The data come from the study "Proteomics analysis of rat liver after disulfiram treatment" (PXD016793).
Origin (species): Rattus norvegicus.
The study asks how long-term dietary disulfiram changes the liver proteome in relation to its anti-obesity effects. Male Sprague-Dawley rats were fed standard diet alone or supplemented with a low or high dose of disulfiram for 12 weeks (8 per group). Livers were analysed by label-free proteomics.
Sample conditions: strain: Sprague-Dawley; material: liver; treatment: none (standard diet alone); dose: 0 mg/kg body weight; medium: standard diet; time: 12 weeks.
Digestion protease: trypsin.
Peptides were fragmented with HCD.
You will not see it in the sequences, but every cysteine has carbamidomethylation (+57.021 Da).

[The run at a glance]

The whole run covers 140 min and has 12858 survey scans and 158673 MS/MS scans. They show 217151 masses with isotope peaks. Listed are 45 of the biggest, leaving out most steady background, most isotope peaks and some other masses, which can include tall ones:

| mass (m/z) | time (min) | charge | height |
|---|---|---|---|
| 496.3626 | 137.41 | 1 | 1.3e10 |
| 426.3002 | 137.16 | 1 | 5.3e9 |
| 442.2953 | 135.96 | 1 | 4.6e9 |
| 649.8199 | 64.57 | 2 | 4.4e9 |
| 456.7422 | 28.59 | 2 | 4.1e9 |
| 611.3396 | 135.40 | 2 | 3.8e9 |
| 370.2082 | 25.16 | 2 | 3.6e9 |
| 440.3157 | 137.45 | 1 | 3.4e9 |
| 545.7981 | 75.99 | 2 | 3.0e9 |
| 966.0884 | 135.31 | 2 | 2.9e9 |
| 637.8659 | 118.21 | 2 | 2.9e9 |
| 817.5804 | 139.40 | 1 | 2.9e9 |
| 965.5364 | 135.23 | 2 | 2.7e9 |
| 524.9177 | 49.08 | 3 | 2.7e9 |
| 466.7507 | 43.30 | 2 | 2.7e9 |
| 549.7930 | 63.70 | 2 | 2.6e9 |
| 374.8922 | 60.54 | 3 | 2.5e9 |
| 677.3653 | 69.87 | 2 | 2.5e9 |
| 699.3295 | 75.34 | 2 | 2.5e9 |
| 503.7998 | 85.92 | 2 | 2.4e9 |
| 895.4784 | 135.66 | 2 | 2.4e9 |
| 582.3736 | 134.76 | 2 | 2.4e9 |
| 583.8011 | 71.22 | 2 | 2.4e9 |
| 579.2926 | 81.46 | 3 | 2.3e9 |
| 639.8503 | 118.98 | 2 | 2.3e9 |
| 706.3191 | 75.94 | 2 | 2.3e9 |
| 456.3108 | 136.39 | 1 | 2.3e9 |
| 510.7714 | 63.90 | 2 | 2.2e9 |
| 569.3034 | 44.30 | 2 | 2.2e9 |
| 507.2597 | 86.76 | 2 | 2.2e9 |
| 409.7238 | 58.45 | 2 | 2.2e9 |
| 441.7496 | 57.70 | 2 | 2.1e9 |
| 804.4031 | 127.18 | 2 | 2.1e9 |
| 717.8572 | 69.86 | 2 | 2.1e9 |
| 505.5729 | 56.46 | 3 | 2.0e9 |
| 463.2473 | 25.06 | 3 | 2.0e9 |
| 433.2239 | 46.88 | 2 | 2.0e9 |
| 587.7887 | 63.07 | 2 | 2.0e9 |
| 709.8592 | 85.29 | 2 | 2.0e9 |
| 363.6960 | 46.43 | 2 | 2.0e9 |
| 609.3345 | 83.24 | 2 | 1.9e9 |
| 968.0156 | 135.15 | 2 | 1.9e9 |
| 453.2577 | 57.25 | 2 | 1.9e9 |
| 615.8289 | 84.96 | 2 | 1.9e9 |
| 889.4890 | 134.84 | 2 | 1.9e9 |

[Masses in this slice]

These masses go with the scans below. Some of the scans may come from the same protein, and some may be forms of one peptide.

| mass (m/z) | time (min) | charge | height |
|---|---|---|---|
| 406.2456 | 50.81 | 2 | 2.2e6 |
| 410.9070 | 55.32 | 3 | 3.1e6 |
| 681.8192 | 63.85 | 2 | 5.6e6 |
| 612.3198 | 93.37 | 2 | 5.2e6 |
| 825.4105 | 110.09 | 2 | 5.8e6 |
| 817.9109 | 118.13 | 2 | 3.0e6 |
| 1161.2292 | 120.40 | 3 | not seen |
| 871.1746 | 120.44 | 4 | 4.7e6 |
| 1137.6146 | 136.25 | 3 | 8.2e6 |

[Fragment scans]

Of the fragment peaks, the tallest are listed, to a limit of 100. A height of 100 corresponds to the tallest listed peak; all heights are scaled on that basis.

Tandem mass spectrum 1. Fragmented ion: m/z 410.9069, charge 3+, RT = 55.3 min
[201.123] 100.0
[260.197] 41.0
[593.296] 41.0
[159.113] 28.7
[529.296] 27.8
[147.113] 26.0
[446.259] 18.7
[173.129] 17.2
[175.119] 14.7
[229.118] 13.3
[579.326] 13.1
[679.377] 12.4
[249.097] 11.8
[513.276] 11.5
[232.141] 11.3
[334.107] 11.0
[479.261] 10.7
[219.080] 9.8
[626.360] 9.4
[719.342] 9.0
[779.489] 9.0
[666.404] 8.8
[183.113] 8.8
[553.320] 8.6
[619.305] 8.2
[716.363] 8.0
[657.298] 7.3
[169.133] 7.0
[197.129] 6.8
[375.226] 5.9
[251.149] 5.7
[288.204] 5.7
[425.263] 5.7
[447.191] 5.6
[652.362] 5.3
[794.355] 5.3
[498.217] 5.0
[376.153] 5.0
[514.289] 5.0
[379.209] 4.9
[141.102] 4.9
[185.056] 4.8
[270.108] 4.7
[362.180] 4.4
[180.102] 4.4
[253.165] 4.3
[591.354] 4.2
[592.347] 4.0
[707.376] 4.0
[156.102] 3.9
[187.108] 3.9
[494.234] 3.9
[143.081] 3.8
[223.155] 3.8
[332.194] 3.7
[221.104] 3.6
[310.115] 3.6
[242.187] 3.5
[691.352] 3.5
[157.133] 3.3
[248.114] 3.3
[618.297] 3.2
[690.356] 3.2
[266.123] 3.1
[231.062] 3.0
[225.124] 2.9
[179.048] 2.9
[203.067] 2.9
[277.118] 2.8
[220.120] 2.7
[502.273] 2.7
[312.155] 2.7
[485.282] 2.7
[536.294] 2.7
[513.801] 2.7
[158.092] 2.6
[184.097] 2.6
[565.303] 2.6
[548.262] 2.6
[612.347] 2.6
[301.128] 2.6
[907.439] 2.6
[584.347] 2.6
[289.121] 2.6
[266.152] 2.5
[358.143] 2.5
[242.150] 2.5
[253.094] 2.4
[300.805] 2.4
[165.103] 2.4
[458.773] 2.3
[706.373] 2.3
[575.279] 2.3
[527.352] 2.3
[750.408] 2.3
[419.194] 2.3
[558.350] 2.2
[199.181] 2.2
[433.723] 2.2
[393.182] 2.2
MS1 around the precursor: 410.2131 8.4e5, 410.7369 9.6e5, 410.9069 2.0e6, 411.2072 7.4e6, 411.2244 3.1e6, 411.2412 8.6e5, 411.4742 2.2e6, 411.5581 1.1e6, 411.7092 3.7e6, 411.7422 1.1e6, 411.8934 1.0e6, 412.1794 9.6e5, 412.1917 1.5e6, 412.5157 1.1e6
Identified fragments: 158.092 = y1-NH3+ | 159.113 = a2+ | 175.119 = y1+ | 187.108 = b2+ | 288.204 = y2+ | 425.263 = y3+ | 458.773 = y7++ | 514.289 = y8-NH3++ | 536.294 = y4-NH3+ | 553.320 = y4+ | 565.303 = b5+ | 666.404 = y5+ | 779.489 = y6+
Candidate peptides:
1) SVQHLIQHLR (confidence 90%)
From: Xaa-Pro aminopeptidase 3 (Xpnpep3, B5DEQ3)

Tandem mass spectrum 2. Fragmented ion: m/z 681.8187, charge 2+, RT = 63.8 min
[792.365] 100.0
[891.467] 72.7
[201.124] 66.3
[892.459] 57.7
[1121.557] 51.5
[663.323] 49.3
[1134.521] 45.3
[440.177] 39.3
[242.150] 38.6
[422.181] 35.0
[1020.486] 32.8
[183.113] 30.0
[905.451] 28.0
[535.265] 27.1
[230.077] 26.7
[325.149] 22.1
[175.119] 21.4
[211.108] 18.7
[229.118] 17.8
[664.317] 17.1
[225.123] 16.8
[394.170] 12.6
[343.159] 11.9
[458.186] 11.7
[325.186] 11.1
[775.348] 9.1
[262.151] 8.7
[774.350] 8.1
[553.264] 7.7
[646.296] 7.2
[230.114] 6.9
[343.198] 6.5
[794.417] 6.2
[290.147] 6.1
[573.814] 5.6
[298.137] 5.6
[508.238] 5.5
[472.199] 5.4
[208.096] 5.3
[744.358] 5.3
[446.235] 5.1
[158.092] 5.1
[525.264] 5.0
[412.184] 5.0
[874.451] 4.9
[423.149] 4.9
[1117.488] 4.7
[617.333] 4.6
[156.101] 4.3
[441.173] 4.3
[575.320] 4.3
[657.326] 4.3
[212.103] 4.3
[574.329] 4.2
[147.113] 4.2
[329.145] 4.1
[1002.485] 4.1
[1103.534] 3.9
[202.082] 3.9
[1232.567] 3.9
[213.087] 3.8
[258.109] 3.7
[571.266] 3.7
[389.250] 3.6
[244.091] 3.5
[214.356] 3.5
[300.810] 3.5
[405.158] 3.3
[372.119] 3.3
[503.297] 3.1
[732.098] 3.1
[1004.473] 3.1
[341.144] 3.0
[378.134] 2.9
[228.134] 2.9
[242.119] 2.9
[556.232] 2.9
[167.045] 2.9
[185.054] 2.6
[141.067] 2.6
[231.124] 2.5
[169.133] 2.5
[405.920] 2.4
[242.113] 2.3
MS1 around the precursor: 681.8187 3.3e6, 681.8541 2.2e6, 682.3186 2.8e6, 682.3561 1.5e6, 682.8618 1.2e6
Identified fragments: 158.092 = y1-NH3+ | 175.119 = y1+ | 201.124 = a2+ | 202.082 = ND-CO internal | 211.108 = b2-H2O+ | 229.118 = b2+ | 230.077 = ND internal | 230.114 = EQ-CO internal | 242.150 = QI internal | 258.109 = EQ internal | 262.151 = y2+ | 325.149 = b3-H2O+ | 329.145 = VND internal | 343.159 = b3+ | 405.158 = y3-NH3+ | 422.181 = y3+ | 440.177 = b4-H2O+ | 458.186 = b4+ | 472.199 = NDIE internal | 535.265 = y4+ | 553.264 = b5-H2O+ | 571.266 = b5+ | 646.296 = y5-NH3+ | 663.323 = y5+ | 774.350 = y6-H2O+ | 792.365 = y6+ | 905.451 = y7+ | 1020.486 = y8+ | 1117.488 = y9-NH3+ | 1134.521 = y9+
Candidate peptides:
1) EVNDIEQICSR (confidence 99%)
From: Xaa-Pro aminopeptidase 3 (Xpnpep3, B5DEQ3)

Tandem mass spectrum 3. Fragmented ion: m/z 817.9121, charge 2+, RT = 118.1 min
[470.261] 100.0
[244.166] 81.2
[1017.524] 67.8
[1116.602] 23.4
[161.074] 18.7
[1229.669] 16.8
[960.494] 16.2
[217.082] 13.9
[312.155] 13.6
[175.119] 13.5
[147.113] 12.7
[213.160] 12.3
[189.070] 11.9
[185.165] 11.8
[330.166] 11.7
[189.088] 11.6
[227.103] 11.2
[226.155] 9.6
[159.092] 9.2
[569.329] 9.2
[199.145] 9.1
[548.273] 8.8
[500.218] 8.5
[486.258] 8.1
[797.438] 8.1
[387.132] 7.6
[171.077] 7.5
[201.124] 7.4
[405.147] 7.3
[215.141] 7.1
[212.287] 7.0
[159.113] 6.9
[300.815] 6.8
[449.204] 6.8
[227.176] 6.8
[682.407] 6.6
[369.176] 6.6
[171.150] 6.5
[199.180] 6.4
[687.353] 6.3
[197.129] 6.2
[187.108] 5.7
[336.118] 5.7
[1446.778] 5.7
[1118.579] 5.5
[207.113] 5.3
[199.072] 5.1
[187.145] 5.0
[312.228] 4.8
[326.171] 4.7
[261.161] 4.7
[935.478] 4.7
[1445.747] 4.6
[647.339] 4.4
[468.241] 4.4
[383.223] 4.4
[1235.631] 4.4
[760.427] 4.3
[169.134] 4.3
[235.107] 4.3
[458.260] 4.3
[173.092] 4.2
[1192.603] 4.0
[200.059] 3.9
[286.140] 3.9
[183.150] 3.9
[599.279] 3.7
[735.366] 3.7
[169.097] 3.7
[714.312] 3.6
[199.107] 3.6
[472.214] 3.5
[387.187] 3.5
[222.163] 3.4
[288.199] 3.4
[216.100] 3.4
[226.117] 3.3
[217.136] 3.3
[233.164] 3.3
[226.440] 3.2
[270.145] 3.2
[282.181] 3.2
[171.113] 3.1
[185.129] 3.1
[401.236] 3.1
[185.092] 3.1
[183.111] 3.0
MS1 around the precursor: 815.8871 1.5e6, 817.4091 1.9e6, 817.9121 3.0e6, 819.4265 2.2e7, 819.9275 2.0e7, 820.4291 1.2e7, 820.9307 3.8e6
Identified fragments: 147.113 = y1+ | 161.074 = a2+ | 169.134 = VP-CO internal | 185.165 = LV-CO internal | 187.145 = TL-CO internal | 189.070 = b2+ | 189.088 = DT-CO internal | 197.129 = VP internal | 199.072 = DT-H2O internal | 199.107 = PE-CO internal | 213.160 = LV internal | 215.141 = TL internal | 217.082 = DT internal | 226.155 = y2-H2O+ | 227.103 = PE internal | 244.166 = y2+ | 312.155 = DTL-H2O internal | 326.171 = VPE internal | 330.166 = DTL internal | 336.118 = GYD internal | 387.132 = b4-H2O+ | 405.147 = b4+ | 449.204 = GYDL internal | 470.261 = y4+ | 500.218 = b5-H2O+ | 569.329 = y5+ | 599.279 = b6-H2O+ | 682.407 = y6+ | 797.438 = y7+ | 960.494 = y8+ | 1017.524 = y9+ | 1116.602 = y10+ | 1229.669 = y11+ | 1445.747 = y13+
Candidate peptides:
1) GMDTLVGYDLVPEPK as its M+1 isotope (confidence 99%)
From: Cytochrome c oxidase subunit 5A, mitochondrial (Cox5a, P11240) (or a close relative)

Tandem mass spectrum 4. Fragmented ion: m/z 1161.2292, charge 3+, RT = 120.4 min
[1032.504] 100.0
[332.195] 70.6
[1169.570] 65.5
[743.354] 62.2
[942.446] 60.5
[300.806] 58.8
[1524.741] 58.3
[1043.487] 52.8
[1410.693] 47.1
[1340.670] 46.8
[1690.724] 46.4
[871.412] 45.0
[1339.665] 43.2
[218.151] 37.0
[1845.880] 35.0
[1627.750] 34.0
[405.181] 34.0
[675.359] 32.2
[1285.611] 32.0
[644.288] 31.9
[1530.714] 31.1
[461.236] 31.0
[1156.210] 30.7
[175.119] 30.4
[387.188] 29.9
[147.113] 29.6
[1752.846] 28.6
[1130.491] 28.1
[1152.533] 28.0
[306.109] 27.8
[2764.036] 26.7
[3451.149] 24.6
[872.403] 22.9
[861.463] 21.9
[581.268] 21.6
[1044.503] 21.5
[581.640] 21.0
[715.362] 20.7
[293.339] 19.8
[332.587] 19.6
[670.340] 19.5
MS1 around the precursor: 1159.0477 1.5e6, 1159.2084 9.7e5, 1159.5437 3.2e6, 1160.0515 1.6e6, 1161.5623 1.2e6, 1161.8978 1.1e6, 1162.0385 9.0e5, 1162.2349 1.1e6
Identified fragments: 147.113 = y1+ | 218.151 = y2+ | 332.195 = y3+ | 387.188 = b3+ | 461.236 = y4+ | 644.288 = b5+ | 670.340 = y12++ | 675.359 = y6+ | 715.362 = a6+ | 743.354 = b6+ | 861.463 = y7+ | 871.412 = b7+ | 942.446 = b8+ | 1032.504 = y9+ | 1043.487 = b9+ | 1152.533 = y10-NH3+ | 1169.570 = y10+ | 1285.611 = b11+ | 1339.665 = y12+ | 1340.670 = y12+ 13C | 1410.693 = y13+ | 1524.741 = y14+ | 1752.846 = y16+
Candidate peptides:
1) KEEQEVQATLESEEVDLNAGLHGNWTLENAK (confidence 99%)
From: ATP-dependent RNA helicase A (Dhx9, A0A8I6ABZ7)

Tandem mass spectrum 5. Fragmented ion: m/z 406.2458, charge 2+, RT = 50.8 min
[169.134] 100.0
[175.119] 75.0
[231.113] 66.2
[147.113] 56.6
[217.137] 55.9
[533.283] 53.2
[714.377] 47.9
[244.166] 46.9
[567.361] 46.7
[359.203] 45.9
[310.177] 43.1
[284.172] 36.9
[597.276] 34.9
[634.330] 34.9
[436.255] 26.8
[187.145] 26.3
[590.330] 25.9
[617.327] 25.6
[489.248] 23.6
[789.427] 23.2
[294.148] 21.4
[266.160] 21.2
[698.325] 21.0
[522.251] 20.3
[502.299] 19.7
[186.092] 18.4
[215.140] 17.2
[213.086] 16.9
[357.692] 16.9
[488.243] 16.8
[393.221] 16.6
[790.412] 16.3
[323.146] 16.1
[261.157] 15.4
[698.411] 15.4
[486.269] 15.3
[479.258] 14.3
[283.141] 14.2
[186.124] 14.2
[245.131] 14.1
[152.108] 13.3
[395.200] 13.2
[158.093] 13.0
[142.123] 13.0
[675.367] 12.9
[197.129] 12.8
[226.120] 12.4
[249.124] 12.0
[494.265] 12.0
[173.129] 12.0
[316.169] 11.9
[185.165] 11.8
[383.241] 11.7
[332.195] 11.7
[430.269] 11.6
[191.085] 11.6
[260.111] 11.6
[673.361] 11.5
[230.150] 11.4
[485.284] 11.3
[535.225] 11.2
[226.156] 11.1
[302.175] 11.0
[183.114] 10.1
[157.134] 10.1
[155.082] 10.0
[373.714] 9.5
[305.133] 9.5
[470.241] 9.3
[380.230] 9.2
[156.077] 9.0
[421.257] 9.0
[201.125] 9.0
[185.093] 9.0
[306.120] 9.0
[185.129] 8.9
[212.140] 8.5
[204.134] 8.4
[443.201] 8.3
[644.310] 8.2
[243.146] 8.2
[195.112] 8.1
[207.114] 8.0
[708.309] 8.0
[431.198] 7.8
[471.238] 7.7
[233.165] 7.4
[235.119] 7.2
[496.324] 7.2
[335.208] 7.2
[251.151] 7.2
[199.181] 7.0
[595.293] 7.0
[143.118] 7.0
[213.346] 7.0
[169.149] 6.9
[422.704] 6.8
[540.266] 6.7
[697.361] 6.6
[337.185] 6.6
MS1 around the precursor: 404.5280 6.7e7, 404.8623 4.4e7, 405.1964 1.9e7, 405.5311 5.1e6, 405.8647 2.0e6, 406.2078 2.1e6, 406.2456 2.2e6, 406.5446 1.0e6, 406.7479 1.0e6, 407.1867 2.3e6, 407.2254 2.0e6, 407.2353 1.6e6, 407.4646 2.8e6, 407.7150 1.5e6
Identified fragments: 147.113 = y1+ | 217.137 = a2+ | 245.131 = b2+ | 266.160 = y2-H2O+ | 284.172 = y2+ | 316.169 = b3+ | 383.241 = y3+ | 496.324 = y4+ | 567.361 = y5+
Candidate peptides:
1) LMALVHK (confidence 90%)
From: Xaa-Pro aminopeptidase 3 (Xpnpep3, B5DEQ3)

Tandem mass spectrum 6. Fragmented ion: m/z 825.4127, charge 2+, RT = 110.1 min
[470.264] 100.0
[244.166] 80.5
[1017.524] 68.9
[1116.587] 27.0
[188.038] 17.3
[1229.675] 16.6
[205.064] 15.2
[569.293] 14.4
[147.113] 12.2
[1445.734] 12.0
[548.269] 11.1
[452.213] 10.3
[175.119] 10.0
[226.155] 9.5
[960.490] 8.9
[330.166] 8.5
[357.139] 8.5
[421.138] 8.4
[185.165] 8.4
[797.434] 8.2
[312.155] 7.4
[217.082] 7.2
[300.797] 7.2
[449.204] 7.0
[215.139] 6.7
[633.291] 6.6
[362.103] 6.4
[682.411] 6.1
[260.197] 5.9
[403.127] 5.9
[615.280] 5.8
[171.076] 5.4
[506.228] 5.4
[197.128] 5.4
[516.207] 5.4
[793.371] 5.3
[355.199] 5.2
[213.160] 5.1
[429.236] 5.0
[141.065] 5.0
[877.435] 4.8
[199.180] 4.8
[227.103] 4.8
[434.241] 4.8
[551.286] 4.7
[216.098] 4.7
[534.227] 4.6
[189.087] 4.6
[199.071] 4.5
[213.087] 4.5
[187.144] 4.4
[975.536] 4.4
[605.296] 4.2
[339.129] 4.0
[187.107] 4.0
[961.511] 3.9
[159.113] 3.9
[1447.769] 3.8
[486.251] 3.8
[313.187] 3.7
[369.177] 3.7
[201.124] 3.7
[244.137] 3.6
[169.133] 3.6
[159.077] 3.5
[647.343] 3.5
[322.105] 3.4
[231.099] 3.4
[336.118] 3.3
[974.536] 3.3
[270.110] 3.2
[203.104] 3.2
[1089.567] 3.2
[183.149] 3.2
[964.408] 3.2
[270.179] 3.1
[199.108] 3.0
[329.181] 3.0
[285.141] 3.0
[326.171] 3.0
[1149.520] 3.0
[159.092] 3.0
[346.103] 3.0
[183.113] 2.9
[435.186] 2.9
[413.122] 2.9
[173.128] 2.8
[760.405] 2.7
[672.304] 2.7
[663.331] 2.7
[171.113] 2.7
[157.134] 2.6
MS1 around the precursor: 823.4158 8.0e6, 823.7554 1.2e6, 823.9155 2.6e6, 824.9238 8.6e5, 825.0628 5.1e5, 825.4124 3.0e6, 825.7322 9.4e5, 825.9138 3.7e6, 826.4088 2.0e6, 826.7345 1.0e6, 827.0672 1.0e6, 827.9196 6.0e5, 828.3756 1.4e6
Identified fragments: 141.065 = b2-CH4SO+ | 147.113 = y1+ | 169.133 = VP-CO internal | 185.165 = LV-CO internal | 187.144 = TL-CO internal | 189.087 = DT-CO internal | 197.128 = VP internal | 199.071 = DT-H2O internal | 199.108 = PE-CO internal | 205.064 = b2+ | 213.160 = LV internal | 215.139 = TL internal | 217.082 = DT internal | 226.155 = y2-H2O+ | 227.103 = PE internal | 244.166 = y2+ | 270.179 = LVG internal | 312.155 = DTL-H2O internal | 326.171 = VPE internal | 330.166 = DTL internal | 336.118 = GYD internal | 355.199 = y3-H2O+ | 357.139 = b4-CH4SO+ | 403.127 = b4-H2O+ | 421.138 = b4+ | 429.236 = DTLV internal | 435.186 = VGYD internal | 449.204 = GYDL internal | 470.264 = y4+ | 506.228 = a5+ | 516.207 = b5-H2O+ | 534.227 = b5+ | 569.293 = b6-CH4SO+ | 605.296 = a6+ | 615.280 = b6-H2O+ | 633.291 = b6+ | 672.304 = b7-H2O+ | 682.411 = y6+ | 797.434 = y7+ | 960.490 = y8+ | 1017.524 = y9+ | 1116.587 = y10+ | 1229.675 = y11+ | 1445.734 = y13+
Candidate peptides:
1) GM[Oxidation]DTLVGYDLVPEPK (confidence 99%)
From: Cytochrome c oxidase subunit 5A, mitochondrial (Cox5a, P11240) (or a close relative)

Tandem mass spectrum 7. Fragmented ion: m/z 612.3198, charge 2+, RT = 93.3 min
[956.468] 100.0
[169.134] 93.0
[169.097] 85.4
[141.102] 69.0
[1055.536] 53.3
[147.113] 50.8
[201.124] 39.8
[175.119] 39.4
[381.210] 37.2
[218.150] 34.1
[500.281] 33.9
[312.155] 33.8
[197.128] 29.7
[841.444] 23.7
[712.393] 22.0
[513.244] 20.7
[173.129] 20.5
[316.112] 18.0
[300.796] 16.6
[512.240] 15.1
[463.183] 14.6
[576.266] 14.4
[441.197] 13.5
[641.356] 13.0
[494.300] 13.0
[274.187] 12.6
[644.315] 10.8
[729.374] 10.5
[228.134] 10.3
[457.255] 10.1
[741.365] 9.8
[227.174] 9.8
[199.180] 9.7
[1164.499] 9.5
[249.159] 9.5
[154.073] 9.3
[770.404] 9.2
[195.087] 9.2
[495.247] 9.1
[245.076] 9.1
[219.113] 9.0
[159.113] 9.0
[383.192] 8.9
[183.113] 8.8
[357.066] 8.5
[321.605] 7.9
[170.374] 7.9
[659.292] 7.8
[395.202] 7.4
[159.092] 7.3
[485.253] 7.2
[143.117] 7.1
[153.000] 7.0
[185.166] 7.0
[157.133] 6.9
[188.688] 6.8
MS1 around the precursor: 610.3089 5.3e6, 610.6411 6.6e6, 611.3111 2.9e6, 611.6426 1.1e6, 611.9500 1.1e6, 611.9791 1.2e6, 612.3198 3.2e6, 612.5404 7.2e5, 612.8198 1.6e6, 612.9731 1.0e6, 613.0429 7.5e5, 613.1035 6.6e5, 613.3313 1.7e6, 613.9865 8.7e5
Identified fragments: 141.102 = a2+ | 147.113 = y1+ | 169.097 = b2+ | 169.134 = PV-CO internal | 197.128 = PV internal | 201.124 = y2-NH3+ | 218.150 = y2+ | 219.113 = AF internal | 245.076 = DE internal | 312.155 = PVD internal | 316.112 = DEA internal | 381.210 = y3+ | 383.192 = b4+ | 441.197 = PVDE internal | 463.183 = DEAF internal | 494.300 = y4+ | 512.240 = b5+ | 641.356 = y5+ | 712.393 = y6+ | 841.444 = y7+ | 956.468 = y8+ | 1055.536 = y9+
Candidate peptides:
1) APVDEAFLYAK (confidence 99%)
From: Xaa-Pro aminopeptidase 3 (Xpnpep3, B5DEQ3)

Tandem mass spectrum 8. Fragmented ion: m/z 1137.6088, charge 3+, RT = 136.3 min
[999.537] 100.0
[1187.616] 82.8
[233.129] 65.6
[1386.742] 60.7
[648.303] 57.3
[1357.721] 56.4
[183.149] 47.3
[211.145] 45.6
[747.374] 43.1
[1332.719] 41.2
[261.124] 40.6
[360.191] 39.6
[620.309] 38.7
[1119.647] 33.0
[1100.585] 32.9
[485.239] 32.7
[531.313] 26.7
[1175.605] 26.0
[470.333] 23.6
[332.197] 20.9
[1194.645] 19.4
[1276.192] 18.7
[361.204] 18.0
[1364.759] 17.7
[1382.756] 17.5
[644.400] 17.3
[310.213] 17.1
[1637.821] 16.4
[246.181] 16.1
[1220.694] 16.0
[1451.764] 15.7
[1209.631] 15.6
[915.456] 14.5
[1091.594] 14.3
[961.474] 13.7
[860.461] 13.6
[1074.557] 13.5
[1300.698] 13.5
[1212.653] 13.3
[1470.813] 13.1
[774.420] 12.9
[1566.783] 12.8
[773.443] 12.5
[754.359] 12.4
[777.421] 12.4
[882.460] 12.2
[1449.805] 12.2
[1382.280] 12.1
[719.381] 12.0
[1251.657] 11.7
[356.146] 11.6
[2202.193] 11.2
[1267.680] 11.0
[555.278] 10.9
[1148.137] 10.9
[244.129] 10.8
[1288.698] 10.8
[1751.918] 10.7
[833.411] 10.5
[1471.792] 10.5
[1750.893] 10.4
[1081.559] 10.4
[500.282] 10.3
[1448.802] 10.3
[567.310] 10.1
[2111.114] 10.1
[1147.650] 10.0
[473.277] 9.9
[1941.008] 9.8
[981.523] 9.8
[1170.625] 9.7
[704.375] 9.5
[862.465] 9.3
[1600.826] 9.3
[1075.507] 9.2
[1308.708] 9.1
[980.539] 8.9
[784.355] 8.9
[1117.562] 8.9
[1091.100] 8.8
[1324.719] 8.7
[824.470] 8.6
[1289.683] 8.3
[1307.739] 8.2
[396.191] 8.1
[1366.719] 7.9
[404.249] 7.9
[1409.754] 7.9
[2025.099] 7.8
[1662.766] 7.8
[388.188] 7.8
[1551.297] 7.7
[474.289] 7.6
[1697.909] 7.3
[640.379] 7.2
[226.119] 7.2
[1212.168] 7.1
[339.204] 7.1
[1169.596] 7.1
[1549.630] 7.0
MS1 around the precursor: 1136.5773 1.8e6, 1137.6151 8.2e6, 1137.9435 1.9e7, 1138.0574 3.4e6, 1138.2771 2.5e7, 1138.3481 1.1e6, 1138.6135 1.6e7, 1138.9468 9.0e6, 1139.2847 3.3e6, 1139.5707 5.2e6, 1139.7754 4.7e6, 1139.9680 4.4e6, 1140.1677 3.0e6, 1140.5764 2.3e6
Identified fragments: 233.129 = YP-CO internal | 244.129 = DK internal | 246.181 = y2+ | 261.124 = YP internal | 356.146 = PEE internal | 360.191 = a3+ | 361.204 = y3+ | 388.188 = b3+ | 473.277 = PYVI internal | 474.289 = y4+ | 485.239 = b4+ | 531.313 = y5+ | 555.278 = PTLNE internal | 620.309 = a5+ | 644.400 = y6+ | 648.303 = b5+ | 719.381 = a6+ | 747.374 = b6+ | 773.443 = y7+ | 860.461 = b7+ | 981.523 = y9-H2O+ | 999.537 = y9+ | 1091.100 = y20++ | 1091.594 = y20++ 13C | 1100.585 = y10+ | 1117.562 = b9+ | 1147.650 = y21++ | 1169.596 = y11-H2O+ | 1187.616 = y11+ | 1212.168 = y22++ | 1267.680 = y23-NH3++ | 1276.192 = y23++ | 1300.698 = y12+ | 1332.719 = y24++ | 1357.721 = y13+ | 1382.280 = y25++ | 1386.742 = b11+ | 1470.813 = y14+ | 1697.909 = b14+ | 1941.008 = b16+ | 2025.099 = y19+ | 2111.114 = b18+
Candidate peptides:
1) [Glu->pyro-Glu]-EIYPYVIQELRPTLNELGISTPEELGLDKV (confidence 70%)
From: Cytochrome c oxidase subunit 5A, mitochondrial (Cox5a, P11240), if the peptide is right

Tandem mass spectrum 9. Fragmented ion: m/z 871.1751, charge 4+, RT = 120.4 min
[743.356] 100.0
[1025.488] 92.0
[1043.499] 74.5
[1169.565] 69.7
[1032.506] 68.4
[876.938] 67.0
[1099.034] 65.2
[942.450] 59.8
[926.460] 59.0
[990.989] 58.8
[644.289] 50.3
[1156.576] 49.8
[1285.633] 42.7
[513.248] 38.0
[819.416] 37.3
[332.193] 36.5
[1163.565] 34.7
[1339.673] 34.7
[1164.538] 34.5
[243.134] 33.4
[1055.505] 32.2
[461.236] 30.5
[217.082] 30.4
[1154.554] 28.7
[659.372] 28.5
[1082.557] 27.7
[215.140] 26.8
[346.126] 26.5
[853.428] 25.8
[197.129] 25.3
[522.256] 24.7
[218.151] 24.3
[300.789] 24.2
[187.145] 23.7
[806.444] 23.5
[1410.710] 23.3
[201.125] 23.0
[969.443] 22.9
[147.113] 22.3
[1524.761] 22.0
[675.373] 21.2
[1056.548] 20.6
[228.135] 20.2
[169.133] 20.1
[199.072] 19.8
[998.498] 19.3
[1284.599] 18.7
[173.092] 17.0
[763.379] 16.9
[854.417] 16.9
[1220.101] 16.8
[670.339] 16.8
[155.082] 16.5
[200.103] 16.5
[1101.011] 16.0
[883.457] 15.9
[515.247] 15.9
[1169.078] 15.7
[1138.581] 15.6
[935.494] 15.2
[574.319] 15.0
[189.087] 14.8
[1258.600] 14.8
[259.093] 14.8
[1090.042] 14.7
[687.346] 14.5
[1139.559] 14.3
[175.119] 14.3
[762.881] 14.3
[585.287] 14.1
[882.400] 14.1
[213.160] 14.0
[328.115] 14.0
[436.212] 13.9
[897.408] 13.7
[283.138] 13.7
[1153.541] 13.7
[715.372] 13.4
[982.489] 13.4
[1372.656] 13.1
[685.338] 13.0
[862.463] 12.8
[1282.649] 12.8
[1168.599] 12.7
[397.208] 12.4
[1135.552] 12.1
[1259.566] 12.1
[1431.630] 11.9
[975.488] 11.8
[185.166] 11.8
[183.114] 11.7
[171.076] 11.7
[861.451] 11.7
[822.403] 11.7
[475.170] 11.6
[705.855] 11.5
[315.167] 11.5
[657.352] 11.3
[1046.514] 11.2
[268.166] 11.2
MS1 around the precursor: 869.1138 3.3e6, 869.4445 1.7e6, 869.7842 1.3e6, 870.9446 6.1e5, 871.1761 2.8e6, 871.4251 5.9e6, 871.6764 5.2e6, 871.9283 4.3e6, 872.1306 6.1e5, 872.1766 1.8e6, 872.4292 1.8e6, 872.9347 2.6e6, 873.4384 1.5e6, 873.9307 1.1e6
The same neutral mass as scan 4, in a different charge state and at about the same time. Recurring here: that scan's y6+, y7+, y9+, y10+, y12+, y12++, y13+ and y14+.
Identified fragments: 147.113 = y1+ | 155.082 = AT-H2O internal | 173.092 = AT internal | 187.145 = TL-CO internal | 189.087 = ES-CO internal | 197.129 = TL-H2O internal | 199.072 = ES-H2O internal | 200.103 = QA internal | 201.125 = y2-NH3+ | 215.140 = TL internal | 217.082 = ES internal | 218.151 = y2+ | 228.135 = VQ internal | 243.134 = LE internal | 259.093 = EE internal | 315.167 = y3-NH3+ | 328.115 = ESE-H2O internal | 332.193 = y3+ | 346.126 = ESE internal | 436.212 = b7++ | 461.236 = y4+ | 475.170 = ESEE internal | 513.248 = b9-H2O++ | 515.247 = b4+ | 522.256 = b9++ | 574.319 = y5+ | 585.287 = y10++ | 644.289 = b5+ | 657.352 = y6-H2O+ | 670.339 = y12++ | 675.373 = y6+ | 705.855 = y13++ | 743.356 = b6+ | 762.881 = y14++ | 763.379 = y14++ 13C | 819.416 = y15++ | 861.451 = y7+ | 876.938 = y16++ | 926.460 = y17++ | 942.450 = b8+ | 975.488 = y8+ | 982.489 = y18-NH3++ | 990.989 = y18++ | 1025.488 = b9-H2O+ | 1032.506 = y9+ | 1043.499 = b9+ | 1046.514 = y19-H2O++ | 1055.505 = y19++ | 1090.042 = y20-H2O++ | 1099.034 = y20++ | 1138.581 = b10-H2O+ | 1139.559 = b10-NH3+ | 1154.554 = y21-H2O++ | 1156.576 = b10+ | 1163.565 = y21++ | 1169.565 = y10+ | 1220.101 = y22++ | 1282.649 = y11+ | 1285.633 = b11+ | 1339.673 = y12+ | 1372.656 = b12+ | 1410.710 = y13+ | 1524.761 = y14+
Candidate peptides:
1) KEEQEVQATLESEEVDLNAGLHGNWTLENAK (confidence 99%)
From: ATP-dependent RNA helicase A (Dhx9, A0A8I6ABZ7)

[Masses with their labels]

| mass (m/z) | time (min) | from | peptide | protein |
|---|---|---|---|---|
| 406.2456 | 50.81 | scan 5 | LMALVHK | Xpnpep3 |
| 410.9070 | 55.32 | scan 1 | SVQHLIQHLR | Xpnpep3 |
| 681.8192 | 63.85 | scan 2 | EVNDIEQICSR | Xpnpep3 |
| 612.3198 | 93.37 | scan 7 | APVDEAFLYAK | Xpnpep3 |
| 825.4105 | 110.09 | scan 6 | GM[Oxidation]DTLVGYDLVPEPK | Cox5a (or a close relative) |
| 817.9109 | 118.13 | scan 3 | GMDTLVGYDLVPEPK as its M+1 isotope | Cox5a (or a close relative) |
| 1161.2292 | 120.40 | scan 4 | KEEQEVQATLESEEVDLNAGLHGNWTLENAK | Dhx9 |
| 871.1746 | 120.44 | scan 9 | KEEQEVQATLESEEVDLNAGLHGNWTLENAK | Dhx9 |
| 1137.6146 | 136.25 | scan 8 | [Glu->pyro-Glu]-EIYPYVIQELRPTLNELGISTPEELGLDKV (uncertain) | Cox5a, if the peptide is right |

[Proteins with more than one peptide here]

- Scans 1, 2, 5 and 7: 4 peptides of Xaa-Pro aminopeptidase 3 (Xpnpep3, B5DEQ3). These scans cover residues 79-85, 235-244, 275-285 and 494-504 of its 506 residues.